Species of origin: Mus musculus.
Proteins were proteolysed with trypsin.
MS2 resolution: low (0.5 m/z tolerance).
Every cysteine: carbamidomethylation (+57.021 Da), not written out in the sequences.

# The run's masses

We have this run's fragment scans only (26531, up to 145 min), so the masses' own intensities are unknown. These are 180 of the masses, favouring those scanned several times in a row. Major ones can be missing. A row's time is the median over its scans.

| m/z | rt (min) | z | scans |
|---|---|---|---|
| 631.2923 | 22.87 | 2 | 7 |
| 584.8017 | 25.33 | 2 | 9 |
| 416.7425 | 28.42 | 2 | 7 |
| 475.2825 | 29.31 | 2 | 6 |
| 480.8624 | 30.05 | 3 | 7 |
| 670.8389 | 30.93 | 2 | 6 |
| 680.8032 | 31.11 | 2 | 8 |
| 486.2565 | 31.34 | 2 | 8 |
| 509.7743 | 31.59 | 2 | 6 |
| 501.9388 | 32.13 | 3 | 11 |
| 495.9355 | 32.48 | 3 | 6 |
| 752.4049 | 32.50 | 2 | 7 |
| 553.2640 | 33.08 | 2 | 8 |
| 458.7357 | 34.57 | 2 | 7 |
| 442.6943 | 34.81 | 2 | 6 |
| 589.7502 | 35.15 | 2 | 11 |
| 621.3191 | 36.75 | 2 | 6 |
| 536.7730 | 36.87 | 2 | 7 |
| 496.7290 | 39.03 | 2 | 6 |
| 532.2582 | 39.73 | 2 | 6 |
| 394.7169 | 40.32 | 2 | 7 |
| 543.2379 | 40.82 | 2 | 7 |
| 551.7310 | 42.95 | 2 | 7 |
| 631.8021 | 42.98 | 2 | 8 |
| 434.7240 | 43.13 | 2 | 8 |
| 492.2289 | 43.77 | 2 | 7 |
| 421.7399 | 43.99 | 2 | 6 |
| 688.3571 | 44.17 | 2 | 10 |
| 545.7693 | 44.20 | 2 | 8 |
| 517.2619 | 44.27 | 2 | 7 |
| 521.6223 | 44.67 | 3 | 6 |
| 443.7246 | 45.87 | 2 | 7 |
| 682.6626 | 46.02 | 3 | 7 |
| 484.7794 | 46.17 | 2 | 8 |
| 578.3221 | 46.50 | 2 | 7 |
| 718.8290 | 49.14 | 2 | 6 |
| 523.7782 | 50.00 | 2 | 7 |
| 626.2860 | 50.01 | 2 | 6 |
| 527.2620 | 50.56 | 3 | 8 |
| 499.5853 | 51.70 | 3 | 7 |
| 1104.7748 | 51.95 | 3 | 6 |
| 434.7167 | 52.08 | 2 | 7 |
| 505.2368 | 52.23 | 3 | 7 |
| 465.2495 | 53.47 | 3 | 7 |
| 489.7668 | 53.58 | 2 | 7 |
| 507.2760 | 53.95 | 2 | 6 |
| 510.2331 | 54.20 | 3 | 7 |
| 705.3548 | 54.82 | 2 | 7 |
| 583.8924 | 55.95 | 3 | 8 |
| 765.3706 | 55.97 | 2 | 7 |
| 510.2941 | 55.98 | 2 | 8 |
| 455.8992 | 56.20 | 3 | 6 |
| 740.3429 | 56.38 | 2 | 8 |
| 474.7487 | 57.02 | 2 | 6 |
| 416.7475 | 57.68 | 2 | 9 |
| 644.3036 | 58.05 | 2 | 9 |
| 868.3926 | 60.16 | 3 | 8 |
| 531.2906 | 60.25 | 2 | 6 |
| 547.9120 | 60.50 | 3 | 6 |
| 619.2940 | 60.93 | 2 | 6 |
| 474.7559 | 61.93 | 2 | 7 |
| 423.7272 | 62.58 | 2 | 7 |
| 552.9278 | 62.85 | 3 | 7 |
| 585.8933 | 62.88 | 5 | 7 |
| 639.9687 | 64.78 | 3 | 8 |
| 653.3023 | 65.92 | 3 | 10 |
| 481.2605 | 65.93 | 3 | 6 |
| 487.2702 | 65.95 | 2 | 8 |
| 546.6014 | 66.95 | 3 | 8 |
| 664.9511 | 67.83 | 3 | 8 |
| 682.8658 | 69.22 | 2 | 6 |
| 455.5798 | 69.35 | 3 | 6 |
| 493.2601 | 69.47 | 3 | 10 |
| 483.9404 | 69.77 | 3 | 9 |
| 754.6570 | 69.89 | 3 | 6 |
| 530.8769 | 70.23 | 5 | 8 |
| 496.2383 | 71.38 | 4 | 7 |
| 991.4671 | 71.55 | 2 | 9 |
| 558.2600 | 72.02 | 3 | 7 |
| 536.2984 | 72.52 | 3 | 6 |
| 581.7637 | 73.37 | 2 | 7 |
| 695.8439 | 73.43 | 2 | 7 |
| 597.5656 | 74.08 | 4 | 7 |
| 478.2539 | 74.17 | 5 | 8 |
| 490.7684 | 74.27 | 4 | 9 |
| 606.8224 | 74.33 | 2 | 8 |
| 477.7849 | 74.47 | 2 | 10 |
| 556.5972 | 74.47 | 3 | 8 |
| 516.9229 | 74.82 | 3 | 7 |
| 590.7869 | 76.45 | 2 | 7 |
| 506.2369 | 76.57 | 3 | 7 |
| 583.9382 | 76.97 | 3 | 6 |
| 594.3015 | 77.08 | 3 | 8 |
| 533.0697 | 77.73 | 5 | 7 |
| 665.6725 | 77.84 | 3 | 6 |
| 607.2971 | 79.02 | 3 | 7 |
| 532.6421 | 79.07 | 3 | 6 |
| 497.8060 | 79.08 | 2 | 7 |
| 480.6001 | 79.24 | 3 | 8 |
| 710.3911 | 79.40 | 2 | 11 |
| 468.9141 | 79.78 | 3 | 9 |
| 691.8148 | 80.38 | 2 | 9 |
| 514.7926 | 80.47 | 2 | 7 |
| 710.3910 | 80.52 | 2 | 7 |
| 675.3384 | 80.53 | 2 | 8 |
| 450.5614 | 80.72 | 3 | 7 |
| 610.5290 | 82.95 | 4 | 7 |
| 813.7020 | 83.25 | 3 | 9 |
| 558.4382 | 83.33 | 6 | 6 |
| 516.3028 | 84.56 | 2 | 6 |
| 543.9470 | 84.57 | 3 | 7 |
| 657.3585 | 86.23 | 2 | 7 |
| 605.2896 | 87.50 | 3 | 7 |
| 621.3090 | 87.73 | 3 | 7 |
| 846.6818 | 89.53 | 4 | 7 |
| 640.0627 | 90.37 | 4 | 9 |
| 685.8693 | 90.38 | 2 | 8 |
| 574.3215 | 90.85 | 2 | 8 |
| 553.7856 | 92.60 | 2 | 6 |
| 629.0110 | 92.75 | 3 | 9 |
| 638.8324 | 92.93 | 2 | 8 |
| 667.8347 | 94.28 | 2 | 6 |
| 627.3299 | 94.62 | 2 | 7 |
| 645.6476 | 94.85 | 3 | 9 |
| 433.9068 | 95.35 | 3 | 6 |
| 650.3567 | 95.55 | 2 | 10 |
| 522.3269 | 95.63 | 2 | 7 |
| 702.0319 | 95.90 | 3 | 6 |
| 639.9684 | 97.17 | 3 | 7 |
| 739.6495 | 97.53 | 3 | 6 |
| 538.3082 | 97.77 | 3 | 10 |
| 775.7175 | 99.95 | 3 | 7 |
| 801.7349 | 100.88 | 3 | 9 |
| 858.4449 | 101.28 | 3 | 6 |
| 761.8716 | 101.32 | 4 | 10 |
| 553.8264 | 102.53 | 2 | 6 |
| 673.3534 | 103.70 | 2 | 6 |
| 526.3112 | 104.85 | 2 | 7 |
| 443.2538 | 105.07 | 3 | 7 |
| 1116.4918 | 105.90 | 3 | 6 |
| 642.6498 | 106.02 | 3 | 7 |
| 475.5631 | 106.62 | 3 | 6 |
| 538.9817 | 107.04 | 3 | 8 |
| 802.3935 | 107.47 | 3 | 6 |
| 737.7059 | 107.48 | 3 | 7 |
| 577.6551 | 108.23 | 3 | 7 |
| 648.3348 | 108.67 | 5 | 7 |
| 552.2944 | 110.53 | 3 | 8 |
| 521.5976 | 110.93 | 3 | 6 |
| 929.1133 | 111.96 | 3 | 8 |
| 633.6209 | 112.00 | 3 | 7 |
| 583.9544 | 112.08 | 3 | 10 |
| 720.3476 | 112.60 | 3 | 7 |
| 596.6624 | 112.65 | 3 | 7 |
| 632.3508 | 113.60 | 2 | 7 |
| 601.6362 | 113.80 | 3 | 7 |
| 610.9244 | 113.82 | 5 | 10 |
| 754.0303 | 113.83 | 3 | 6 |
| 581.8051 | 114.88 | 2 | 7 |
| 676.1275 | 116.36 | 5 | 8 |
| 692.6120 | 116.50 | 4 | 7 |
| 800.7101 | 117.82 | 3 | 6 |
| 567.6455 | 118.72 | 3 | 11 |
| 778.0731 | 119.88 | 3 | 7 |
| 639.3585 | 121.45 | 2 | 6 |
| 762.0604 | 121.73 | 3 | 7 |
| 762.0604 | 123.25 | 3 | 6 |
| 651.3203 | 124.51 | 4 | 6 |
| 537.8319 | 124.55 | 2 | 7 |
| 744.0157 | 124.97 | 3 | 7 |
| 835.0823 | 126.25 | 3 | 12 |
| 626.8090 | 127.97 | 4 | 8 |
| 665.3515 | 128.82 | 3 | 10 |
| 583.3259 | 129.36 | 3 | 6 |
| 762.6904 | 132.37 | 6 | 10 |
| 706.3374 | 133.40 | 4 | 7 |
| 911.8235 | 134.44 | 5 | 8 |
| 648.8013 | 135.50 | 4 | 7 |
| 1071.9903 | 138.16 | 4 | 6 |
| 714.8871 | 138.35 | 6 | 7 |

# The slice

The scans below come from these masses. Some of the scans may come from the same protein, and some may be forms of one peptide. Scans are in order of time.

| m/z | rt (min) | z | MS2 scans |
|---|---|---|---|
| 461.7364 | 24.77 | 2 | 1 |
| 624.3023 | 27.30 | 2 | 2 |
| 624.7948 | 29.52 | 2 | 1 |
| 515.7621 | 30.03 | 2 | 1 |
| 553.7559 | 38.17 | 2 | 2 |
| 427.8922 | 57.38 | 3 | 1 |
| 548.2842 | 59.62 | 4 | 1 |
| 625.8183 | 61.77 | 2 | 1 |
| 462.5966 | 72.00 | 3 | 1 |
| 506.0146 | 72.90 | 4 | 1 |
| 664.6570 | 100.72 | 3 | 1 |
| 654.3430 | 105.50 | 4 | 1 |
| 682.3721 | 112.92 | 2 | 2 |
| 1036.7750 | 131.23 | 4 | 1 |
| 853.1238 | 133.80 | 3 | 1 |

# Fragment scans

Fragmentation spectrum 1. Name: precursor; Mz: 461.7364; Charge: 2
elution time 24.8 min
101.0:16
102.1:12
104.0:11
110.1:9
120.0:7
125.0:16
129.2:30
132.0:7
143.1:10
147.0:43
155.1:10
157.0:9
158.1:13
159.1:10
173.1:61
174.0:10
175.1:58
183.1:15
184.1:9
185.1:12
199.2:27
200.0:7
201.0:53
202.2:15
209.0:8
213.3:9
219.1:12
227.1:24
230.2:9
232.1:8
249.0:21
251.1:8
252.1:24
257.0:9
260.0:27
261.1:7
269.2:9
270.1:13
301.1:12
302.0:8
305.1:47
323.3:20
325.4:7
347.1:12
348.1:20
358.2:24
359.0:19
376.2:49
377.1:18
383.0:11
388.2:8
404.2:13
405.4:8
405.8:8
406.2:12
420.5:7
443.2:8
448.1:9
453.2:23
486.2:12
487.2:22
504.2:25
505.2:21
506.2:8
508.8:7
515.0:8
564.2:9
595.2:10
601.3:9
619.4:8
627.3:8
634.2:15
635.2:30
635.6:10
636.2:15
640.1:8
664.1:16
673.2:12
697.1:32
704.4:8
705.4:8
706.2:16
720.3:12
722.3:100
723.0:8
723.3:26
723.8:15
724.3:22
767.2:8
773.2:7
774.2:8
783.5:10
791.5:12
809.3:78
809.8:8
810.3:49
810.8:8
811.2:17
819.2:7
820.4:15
Fragment matches:
mz,ion
147.0,y1+ +K
305.1,y3+ +GT
376.2,y4+ +A
504.2,y5+ +Q
635.2,y6+ +M
722.3,y7+ +S
809.3,y8+ +S
201.0,b2+ +LS
358.2,y4-H2O+
486.2,y5-H2O+
487.2,y5-NH3+
183.1,b2-H2O+
270.1,b3-H2O+
173.1,a2+
260.0,a3+
104.0,imm. M
Candidates, best first:
1. LSSMQAGTK, probability 99%

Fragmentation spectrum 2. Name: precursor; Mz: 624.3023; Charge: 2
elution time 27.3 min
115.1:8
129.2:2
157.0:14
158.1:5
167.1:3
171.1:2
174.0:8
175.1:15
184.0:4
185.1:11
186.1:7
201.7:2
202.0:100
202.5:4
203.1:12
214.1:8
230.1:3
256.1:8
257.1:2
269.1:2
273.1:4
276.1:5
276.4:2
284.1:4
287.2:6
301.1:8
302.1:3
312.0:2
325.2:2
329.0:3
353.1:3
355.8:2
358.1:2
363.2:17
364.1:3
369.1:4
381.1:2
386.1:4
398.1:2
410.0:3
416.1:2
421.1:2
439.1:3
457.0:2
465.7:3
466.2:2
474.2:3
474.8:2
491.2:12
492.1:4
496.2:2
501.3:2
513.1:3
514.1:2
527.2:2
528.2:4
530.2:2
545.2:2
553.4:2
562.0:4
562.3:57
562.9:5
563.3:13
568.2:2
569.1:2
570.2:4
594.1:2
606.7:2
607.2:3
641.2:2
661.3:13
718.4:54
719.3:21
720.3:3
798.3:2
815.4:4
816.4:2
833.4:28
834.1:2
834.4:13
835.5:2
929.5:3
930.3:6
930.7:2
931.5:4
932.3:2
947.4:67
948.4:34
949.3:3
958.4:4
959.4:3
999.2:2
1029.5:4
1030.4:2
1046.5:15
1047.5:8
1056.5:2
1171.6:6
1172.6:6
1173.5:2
Fragment matches:
mz,ion
175.1,y1+ +R
276.1,y2+ +T
363.2,y3+ +S
491.2,y4+ +Q
562.3,y5+ +A
661.3,y6+ +V
718.4,y7+ +G
833.4,y8+ +D
947.4,y9+ +N
1046.5,y10+ +V
202.0,b2+ +SN
301.1,b3+ +V
157.0,y1-H2O+
815.4,y8-H2O+
1029.5,y10-NH3+
184.0,b2-H2O+
185.1,b2-NH3+
284.1,b3-NH3+
398.1,b4-NH3+
513.1,b5-NH3+
570.2,b6-NH3+
174.0,a2+
273.1,a3+
364.1,y3+ iso1
492.1,y4+ iso1
719.3,y7+ iso1
948.4,y9+ iso1
1030.4,y10-NH3+ iso1
1047.5,y10+ iso1
Candidates, best first:
1. SNVNDGVAQSTR, probability 99%

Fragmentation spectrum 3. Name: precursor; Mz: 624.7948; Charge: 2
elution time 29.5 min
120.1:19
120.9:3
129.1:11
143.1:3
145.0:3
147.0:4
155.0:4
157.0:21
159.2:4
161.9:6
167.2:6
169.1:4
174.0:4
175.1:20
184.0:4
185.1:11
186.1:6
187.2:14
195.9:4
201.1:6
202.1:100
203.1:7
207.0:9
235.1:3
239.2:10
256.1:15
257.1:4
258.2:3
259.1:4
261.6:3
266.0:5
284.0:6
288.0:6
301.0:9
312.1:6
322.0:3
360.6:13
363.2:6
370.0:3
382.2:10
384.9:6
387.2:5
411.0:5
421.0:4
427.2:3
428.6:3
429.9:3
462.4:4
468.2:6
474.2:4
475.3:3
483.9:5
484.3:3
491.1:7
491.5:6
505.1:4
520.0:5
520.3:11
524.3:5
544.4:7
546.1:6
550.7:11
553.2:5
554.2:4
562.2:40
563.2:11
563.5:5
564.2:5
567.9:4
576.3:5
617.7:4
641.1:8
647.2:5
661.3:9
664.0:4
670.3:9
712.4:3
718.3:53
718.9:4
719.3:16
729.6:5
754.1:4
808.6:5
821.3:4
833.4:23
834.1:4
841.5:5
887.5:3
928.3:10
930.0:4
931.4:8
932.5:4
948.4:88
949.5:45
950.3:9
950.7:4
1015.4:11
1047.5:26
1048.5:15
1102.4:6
Fragment matches: nothing assigned
Candidates, best first: not identified

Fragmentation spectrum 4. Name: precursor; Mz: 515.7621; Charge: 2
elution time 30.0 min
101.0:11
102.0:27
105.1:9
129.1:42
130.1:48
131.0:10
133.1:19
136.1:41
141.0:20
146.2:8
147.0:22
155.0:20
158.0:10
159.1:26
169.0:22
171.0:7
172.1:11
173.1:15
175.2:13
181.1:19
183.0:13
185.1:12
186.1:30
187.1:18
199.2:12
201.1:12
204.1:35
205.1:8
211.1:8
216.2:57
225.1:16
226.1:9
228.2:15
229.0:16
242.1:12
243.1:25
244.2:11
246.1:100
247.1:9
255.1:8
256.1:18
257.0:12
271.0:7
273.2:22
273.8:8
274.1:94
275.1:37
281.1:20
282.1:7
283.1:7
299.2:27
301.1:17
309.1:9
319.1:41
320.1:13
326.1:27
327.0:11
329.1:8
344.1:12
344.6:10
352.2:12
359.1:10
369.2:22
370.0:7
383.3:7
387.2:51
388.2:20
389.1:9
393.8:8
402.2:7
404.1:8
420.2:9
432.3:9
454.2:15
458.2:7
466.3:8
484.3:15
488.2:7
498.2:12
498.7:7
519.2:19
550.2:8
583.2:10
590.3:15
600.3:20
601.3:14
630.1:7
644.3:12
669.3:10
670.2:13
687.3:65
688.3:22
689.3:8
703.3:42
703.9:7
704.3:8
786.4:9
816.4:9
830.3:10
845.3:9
Fragment matches:
mz,ion
147.0,y1+ +K
204.1,y2+ +G
319.1,y3+ +N[Deamidated]
432.3,y4+ +L
519.2,y5+ +S
590.3,y6+ +A
687.3,y7+ +P
186.1,b2+ +AN
243.1,b3+ +G
344.1,b4+ +T
129.1,y1-H2O+
130.1,y1-NH3+
301.1,y3-H2O+
669.3,y7-H2O+
169.0,b2-NH3+
225.1,b3-H2O+
326.1,b4-H2O+
158.0,a2+
688.3,y7+ iso1
Candidates, best first:
1. ANGTPASLN[Deamidated]GK, probability 98%

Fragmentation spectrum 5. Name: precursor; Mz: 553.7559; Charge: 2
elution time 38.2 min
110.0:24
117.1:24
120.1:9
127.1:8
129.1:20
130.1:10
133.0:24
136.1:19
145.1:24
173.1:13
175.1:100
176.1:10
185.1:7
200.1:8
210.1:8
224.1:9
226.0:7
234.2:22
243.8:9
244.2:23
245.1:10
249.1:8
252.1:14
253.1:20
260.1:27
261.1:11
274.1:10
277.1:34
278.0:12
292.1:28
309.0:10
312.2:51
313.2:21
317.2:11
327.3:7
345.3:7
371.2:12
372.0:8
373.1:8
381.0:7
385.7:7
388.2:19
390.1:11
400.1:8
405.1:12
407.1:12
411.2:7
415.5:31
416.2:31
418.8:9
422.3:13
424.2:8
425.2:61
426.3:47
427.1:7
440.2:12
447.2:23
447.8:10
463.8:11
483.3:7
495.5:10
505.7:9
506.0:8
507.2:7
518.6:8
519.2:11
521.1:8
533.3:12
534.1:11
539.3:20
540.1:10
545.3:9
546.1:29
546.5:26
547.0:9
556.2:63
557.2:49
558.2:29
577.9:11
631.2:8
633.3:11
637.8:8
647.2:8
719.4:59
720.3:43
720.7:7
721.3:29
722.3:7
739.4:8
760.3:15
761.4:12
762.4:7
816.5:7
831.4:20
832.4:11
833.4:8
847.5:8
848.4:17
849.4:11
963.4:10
Fragment matches: nothing assigned
Candidates, best first: unidentified

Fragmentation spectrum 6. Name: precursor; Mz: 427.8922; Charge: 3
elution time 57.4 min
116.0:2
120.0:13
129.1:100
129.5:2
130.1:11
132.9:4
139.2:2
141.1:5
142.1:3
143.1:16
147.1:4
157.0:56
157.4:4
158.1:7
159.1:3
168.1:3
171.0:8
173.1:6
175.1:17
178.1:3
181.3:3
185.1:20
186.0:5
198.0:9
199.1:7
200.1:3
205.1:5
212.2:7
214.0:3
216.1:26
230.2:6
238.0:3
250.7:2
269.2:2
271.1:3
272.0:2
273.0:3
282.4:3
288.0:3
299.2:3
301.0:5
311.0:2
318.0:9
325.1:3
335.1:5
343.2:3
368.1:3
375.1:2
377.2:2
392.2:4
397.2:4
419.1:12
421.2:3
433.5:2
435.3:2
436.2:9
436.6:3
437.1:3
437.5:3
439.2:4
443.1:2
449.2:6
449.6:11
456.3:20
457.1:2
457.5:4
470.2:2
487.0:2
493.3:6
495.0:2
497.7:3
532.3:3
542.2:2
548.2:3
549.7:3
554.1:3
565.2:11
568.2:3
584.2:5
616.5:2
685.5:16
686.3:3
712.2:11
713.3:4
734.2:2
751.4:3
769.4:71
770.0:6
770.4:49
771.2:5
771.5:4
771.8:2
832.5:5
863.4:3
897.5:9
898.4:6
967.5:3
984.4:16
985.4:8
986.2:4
Fragment matches:
mz,ion
175.1,y1+ +R
335.1,y2+ +C
436.2,y3+ +T
565.2,y4+ +E
712.2,y5+ +F
769.4,y6+ +G
897.5,y7+ +K
449.6,y7++
984.4,y8+ +S
185.1,b2+ +LA
318.0,y2-NH3+
419.1,y3-NH3+
157.0,y1-H2O+ or a2+
120.0,imm. F
713.3,y5+ iso1
898.4,y7+ iso1
985.4,y8+ iso1
Candidates, best first:
1. LALSKGFETCR, probability 99%

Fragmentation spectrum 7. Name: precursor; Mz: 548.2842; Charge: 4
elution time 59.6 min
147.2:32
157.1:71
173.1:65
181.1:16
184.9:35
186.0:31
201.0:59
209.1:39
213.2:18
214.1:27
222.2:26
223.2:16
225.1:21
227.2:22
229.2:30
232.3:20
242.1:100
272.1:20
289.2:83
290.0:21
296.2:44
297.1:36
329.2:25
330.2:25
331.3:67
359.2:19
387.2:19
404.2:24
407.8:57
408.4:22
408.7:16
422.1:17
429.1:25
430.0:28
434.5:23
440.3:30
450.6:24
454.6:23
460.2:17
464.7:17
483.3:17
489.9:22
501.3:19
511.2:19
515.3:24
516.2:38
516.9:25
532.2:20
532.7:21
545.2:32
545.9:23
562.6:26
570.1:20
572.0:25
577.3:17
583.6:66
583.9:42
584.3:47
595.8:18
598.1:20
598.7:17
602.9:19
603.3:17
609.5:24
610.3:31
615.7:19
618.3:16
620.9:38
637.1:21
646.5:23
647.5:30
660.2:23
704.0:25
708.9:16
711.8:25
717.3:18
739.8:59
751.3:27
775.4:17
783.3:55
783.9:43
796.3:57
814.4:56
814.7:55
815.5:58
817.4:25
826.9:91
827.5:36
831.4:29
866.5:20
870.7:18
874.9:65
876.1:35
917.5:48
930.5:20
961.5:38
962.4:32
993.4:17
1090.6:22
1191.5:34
Fragment matches:
mz,ion
232.3,y2+ +GR
289.2,y3+ +G
404.2,y4+ +D
532.2,y5+ +Q
660.2,y6+ +K
717.3,y7+ +G
814.4,y8+ +P
961.5,y9+ +F
545.2,y10++ +K
595.8,y11++ +T
646.5,y12++ +T
739.8,y14++ +GE
783.3,y15++ +S
826.9,y16++ +S
874.9,y17++ +P
583.9,y17+++
201.0,b2+ +LS
615.7,b12++
157.1,y1-H2O+
214.1,y2-H2O+
272.1,y3-NH3+
387.2,y4-NH3+
515.3,y5-NH3+
173.1,a2+
Candidates, best first:
1. LSLQPSSGETTKFPGKQDGGR, probability 99%

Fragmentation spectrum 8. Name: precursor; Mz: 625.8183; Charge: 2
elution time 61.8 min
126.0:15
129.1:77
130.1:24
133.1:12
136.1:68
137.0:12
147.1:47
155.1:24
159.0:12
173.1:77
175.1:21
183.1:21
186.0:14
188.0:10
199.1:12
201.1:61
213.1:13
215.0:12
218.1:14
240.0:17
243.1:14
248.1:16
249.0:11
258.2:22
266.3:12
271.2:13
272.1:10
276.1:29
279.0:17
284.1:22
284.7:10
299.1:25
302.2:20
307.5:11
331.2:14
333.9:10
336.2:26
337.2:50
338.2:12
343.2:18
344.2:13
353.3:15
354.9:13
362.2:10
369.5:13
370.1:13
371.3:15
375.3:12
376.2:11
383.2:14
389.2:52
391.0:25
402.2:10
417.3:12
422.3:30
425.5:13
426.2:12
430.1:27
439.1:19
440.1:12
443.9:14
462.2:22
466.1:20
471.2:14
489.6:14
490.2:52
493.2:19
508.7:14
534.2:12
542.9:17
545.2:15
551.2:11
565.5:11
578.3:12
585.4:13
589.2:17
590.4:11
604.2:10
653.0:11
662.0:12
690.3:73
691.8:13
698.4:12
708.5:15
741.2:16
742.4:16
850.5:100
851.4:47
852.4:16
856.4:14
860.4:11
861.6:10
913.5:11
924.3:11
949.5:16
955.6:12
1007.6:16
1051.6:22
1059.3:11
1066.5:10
Fragment matches:
mz,ion
147.1,y1+ +K
276.1,y2+ +E
389.2,y3+ +L
490.2,y4+ +T
690.3,y6+ +TV
850.5,y7+ +C
949.5,y8+ +V
201.1,b2+ +EA
302.2,b3+ +T
129.1,y1-H2O+
183.1,b2-H2O+
284.1,b3-H2O+
383.2,b4-H2O+
173.1,a2+
851.4,y7+ iso1
Candidates, best first:
1. EATVCTVTLEK, probability 99%

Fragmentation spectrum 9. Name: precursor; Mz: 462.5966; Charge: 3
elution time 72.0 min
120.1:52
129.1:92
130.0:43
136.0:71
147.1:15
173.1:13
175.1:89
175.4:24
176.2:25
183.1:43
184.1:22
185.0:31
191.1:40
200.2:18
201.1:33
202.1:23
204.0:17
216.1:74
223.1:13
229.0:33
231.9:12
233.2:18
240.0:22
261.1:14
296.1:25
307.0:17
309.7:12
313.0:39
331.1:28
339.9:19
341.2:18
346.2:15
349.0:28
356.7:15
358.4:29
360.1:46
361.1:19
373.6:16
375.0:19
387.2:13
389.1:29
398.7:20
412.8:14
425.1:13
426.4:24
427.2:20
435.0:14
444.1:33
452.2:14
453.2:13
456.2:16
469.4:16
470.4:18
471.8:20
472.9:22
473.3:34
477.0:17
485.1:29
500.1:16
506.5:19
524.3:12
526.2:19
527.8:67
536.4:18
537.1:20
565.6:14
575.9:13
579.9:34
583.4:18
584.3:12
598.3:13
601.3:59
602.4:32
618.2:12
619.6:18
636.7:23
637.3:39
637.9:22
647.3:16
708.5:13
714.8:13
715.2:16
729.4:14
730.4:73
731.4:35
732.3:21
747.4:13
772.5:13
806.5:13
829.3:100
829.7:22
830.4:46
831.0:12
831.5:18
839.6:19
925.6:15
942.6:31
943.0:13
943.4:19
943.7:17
Fragment matches:
mz,ion
175.1,y1+ +R
360.1,y3+ +GQ
473.3,y4+ +L
601.3,y5+ +K
730.4,y6+ +E
829.3,y7+ +V
942.6,y8+ +L
471.8,y8++
637.3,y11++ +DSQ
229.0,b2+ +ID
444.1,b4+ +SQ
456.2,y4-NH3+
583.4,y5-H2O+
201.1,a2+
731.4,y6+ iso1
Candidates, best first:
1. IDSQLVEKLGQR, probability 99%

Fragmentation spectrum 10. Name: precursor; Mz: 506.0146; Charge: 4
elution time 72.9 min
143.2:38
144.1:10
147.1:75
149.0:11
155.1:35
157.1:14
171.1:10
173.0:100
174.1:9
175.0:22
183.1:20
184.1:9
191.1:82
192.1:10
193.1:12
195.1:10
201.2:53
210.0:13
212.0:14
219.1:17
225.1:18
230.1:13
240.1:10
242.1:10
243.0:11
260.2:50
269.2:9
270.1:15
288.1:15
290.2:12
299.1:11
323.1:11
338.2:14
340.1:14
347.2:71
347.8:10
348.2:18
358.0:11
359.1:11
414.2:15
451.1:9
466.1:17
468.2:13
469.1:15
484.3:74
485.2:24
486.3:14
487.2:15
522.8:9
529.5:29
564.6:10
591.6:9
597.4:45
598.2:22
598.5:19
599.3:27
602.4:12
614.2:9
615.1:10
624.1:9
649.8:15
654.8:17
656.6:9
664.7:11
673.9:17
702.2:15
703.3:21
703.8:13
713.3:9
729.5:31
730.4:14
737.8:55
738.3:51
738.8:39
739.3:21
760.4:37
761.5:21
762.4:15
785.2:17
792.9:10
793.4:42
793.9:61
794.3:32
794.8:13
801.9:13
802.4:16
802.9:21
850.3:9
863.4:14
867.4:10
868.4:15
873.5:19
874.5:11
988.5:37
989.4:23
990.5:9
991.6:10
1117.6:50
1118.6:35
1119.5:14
Fragment matches:
mz,ion
147.1,y1+ +K
260.2,y2+ +L
347.2,y3+ +S
484.3,y4+ +H
597.4,y5+ +L
760.4,y6+ +Y
873.5,y7+ +L
988.5,y8+ +D
1117.6,y9+ +E
673.9,y11++ +TK
737.8,y13++ +AG
801.9,y14++ +Q
867.4,y15++ +M
201.2,b2+ +LS
288.1,b3+ +S
183.1,b2-H2O+
270.1,b3-H2O+
173.0,a2+
485.2,y4+ iso1
598.2,y5+ iso1
761.5,y6+ iso1
874.5,y7+ iso1
989.4,y8+ iso1
1118.6,y9+ iso1
Candidates, best first:
1. LSSMQAGTKEDLYLHSLK, probability 99%

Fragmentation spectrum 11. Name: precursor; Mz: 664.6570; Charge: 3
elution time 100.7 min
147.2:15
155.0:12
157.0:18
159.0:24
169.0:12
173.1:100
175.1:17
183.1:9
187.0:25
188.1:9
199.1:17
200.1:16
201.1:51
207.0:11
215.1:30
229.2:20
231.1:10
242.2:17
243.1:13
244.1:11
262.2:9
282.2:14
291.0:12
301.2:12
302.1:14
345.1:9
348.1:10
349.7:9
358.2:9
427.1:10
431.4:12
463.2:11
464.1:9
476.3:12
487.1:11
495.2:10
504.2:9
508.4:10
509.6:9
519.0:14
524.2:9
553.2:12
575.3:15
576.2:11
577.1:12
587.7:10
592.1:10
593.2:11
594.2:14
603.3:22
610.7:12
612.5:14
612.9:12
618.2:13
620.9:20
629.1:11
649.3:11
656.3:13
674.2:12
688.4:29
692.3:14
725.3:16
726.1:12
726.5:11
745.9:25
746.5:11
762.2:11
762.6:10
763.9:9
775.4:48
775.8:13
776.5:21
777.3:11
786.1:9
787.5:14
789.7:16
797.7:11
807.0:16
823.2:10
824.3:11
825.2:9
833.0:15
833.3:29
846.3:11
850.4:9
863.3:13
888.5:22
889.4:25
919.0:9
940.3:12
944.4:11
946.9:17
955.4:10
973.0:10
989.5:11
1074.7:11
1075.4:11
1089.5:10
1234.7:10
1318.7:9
Fragment matches: nothing assigned
Candidates, best first: unassigned

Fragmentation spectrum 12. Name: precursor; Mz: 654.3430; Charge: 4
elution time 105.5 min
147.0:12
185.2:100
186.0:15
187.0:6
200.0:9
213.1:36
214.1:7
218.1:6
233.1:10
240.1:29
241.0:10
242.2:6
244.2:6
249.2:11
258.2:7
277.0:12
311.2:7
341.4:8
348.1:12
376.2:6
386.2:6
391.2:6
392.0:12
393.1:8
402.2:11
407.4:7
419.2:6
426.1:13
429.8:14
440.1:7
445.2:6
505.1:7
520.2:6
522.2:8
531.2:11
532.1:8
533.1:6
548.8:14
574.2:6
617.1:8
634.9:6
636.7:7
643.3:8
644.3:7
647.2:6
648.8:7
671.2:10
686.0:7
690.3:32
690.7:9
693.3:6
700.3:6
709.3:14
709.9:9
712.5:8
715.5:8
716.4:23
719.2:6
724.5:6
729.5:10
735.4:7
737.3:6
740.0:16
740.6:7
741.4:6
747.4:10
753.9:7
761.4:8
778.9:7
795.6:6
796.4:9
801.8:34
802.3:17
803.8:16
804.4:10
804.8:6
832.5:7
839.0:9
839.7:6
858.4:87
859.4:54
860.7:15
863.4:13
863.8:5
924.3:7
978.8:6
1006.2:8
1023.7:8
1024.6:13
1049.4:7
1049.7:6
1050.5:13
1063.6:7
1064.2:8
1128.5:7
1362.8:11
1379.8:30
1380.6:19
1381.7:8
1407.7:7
Fragment matches:
mz,ion
147.0,y1+ +K
348.1,y4+ +GGS
419.2,y5+ +A
761.4,y8+ +TQL
858.4,y9+ +P
429.8,y9++
548.8,y11++ +TH
1379.8,y14+ +PGE
690.3,y14++
740.0,y15++ +V
803.8,y16++ +K
860.7,y17++ +L
1006.2,y20++ +AGY
671.2,y20+++
1063.6,y21++ +D
213.1,b2+ +VL
402.2,y5-NH3+
185.2,a2+
801.8,y23+++ or b15-H2O++
859.4,y9+ iso1
1380.6,y14+ iso1
Candidates, best first:
1. VLFEDAGYLKVPGETHPTQLAGGSK, probability 99%

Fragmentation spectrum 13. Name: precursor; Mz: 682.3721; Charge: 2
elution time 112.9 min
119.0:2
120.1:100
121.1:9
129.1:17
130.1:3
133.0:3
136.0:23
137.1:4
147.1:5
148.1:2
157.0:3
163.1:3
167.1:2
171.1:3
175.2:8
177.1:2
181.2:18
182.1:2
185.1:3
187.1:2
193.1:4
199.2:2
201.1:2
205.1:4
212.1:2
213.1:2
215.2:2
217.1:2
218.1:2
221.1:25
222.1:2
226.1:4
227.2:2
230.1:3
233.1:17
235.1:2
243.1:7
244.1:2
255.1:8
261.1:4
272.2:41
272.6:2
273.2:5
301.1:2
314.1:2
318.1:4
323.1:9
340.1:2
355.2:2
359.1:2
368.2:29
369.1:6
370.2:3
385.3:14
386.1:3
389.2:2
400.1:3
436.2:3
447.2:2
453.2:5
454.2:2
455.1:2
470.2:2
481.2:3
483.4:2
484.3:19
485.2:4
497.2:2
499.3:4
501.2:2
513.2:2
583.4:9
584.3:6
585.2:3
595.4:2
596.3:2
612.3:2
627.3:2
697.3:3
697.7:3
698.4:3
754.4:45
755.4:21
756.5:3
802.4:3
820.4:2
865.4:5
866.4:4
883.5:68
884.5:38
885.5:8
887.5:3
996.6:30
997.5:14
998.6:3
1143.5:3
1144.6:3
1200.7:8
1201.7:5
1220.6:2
Fragment matches:
mz,ion
175.2,y1+ +R
272.2,y2+ +P
385.3,y3+ +I
484.3,y4+ +V
583.4,y5+ +V
754.4,y7+ +GN
883.5,y8+ +E
996.6,y9+ +I
1200.7,y11+ +GF
221.1,b2+ +YG
368.2,b3+ +F
481.2,b4+ +I
255.1,y2-NH3+
865.4,y8-H2O+
193.1,a2+
340.1,a3+
453.2,a4+
120.1,imm. F
369.1,b3+ iso1
386.1,y3+ iso1
485.2,y4+ iso1
755.4,y7+ iso1
884.5,y8+ iso1
997.5,y9+ iso1
1201.7,y11+ iso1
Candidates, best first:
1. YGFIEGNVVIPR, probability 99%

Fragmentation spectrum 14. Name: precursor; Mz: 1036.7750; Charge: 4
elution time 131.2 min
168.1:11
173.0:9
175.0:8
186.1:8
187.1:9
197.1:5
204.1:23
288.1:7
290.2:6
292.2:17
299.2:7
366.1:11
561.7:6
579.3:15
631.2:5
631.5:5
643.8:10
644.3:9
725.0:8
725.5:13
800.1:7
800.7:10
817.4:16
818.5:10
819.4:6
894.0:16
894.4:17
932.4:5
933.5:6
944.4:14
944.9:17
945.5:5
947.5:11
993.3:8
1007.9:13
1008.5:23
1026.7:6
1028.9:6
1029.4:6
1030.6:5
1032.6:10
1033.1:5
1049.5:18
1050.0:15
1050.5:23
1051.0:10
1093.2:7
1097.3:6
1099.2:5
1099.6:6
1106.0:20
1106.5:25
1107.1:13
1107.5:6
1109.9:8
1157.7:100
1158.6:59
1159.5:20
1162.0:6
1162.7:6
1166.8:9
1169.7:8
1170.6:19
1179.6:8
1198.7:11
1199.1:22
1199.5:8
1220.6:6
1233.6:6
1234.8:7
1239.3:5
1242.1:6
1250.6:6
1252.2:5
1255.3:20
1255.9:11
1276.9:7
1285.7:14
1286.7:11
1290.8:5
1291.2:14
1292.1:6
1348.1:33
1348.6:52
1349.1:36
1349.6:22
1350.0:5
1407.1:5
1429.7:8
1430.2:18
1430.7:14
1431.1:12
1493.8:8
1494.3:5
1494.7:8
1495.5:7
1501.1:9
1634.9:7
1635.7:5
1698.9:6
Fragment matches:
mz,ion
175.0,y1+ +R
288.1,y2+ +L
631.5,y5+ +TIE
817.4,y7+ +GE
932.4,y8+ +D
1157.7,y10+ +PQ
1285.7,y11+ +K
643.8,y11++
725.0,y12++ +Y
1634.9,y14+ +AD
1008.5,y27+++
187.1,b2+ +DA
644.3,b6+
1234.8,b10+
894.0,b15++
944.9,b16++ +T
1049.5,b18++ +PL
1106.5,b19++ +L
1199.1,b21++ +QG
1255.3,b22++ +I
1290.8,b23++ +A
1348.6,b24++ +D
1430.2,b25++ +Y
1493.8,b26++ +K
1109.9,b29+++ +PQD
1097.3,b19-H2O++
818.5,y7+ iso1
1158.6,y10+ iso1
1286.7,y11+ iso1
Candidates, best first:
1. DAGDREYWQLLRAPDTPLLQGIADYKPQDGETIELR at M+1, probability 70%
2. DAGDREYWQLLRAPDTPLLQ[Deamidated]GIADYKPQDGETIELR, probability 25%
A deamidated peptide is hard to tell from a heavier isotope of the unmodified one.

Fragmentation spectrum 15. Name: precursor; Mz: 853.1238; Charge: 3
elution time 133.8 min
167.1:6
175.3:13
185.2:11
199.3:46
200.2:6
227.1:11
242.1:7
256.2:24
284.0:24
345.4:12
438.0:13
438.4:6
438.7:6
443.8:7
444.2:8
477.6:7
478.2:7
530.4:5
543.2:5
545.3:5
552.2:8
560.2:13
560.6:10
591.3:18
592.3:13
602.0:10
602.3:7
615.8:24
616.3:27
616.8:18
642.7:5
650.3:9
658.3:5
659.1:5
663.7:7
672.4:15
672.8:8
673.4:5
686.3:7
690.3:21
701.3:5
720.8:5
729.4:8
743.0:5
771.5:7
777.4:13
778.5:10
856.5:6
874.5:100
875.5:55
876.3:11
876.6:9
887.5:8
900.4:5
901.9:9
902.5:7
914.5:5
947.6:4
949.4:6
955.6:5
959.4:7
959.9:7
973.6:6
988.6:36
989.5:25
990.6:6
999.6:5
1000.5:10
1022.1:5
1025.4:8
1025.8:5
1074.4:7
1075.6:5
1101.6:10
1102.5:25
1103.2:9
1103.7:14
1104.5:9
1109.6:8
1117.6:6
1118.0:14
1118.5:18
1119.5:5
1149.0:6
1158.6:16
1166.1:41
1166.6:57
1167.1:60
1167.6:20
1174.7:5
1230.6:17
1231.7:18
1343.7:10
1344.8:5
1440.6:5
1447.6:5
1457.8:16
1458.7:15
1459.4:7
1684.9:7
Fragment matches:
mz,ion
175.3,y1+ +R
345.4,y3+ +GL
444.2,y4+ +V
591.3,y5+ +F
690.3,y6+ +V
777.4,y7+ +S
874.5,y8+ +P
438.0,y8++
988.6,y9+ +N
1101.6,y10+ +L
615.8,y11++ +Q
901.9,y16++
1118.0,y19++ +WMD
1166.6,y20++ +P
227.1,b2+ +LL
1025.4,b8+
672.4,y6-H2O+
856.5,y8-H2O+
199.3,a2+
875.5,y8+ iso1
989.5,y9+ iso1
Candidates, best first:
1. LLPWMDRLSSEQLNPSVFVGLR, probability 99%

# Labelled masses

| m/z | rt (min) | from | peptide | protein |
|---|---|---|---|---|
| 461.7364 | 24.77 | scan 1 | LSSMQAGTK | Tcn2 |
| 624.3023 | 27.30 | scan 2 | SNVNDGVAQSTR | Tpi1 |
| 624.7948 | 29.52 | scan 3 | not assigned | - |
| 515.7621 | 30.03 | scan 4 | ANGTPASLN[Deamidated]GK | Nolc1 |
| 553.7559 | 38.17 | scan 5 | not assigned | - |
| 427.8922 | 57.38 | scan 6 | LALSKGFETCR | Cd44 |
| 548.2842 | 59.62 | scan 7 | LSLQPSSGETTKFPGKQDGGR | Il16 |
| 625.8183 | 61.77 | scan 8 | EATVCTVTLEK | Il16 |
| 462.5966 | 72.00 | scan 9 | IDSQLVEKLGQR | Tcn2 |
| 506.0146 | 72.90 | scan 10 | LSSMQAGTKEDLYLHSLK | Tcn2 |
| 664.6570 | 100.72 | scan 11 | not assigned | - |
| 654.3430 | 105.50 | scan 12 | VLFEDAGYLKVPGETHPTQLAGGSK | Gnptg |
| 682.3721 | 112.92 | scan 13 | YGFIEGNVVIPR | Cd44 |
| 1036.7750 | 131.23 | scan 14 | DAGDREYWQLLRAPDTPLLQGIADYKPQDGETIELR at M+1 (uncertain) | Tcn2 |
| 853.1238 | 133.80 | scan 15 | LLPWMDRLSSEQLNPSVFVGLR | Tcn2 |

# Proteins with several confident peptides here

- Scans 1, 9, 10, 14 and 15: 5 peptides of Transcobalamin-2 (Tcn2, O88968). These scans cover residues 26-77 and 391-426 of its 430 residues.
- Scans 6 and 13: 2 peptides of CD44 antigen (Cd44, P15379). These scans cover residues 70-92 of its 778 residues.
- Scans 7 and 8: 2 peptides of Pro-interleukin-16 (Il16, O54824). These scans cover residues 856-876 and 1221-1231 of its 1322 residues.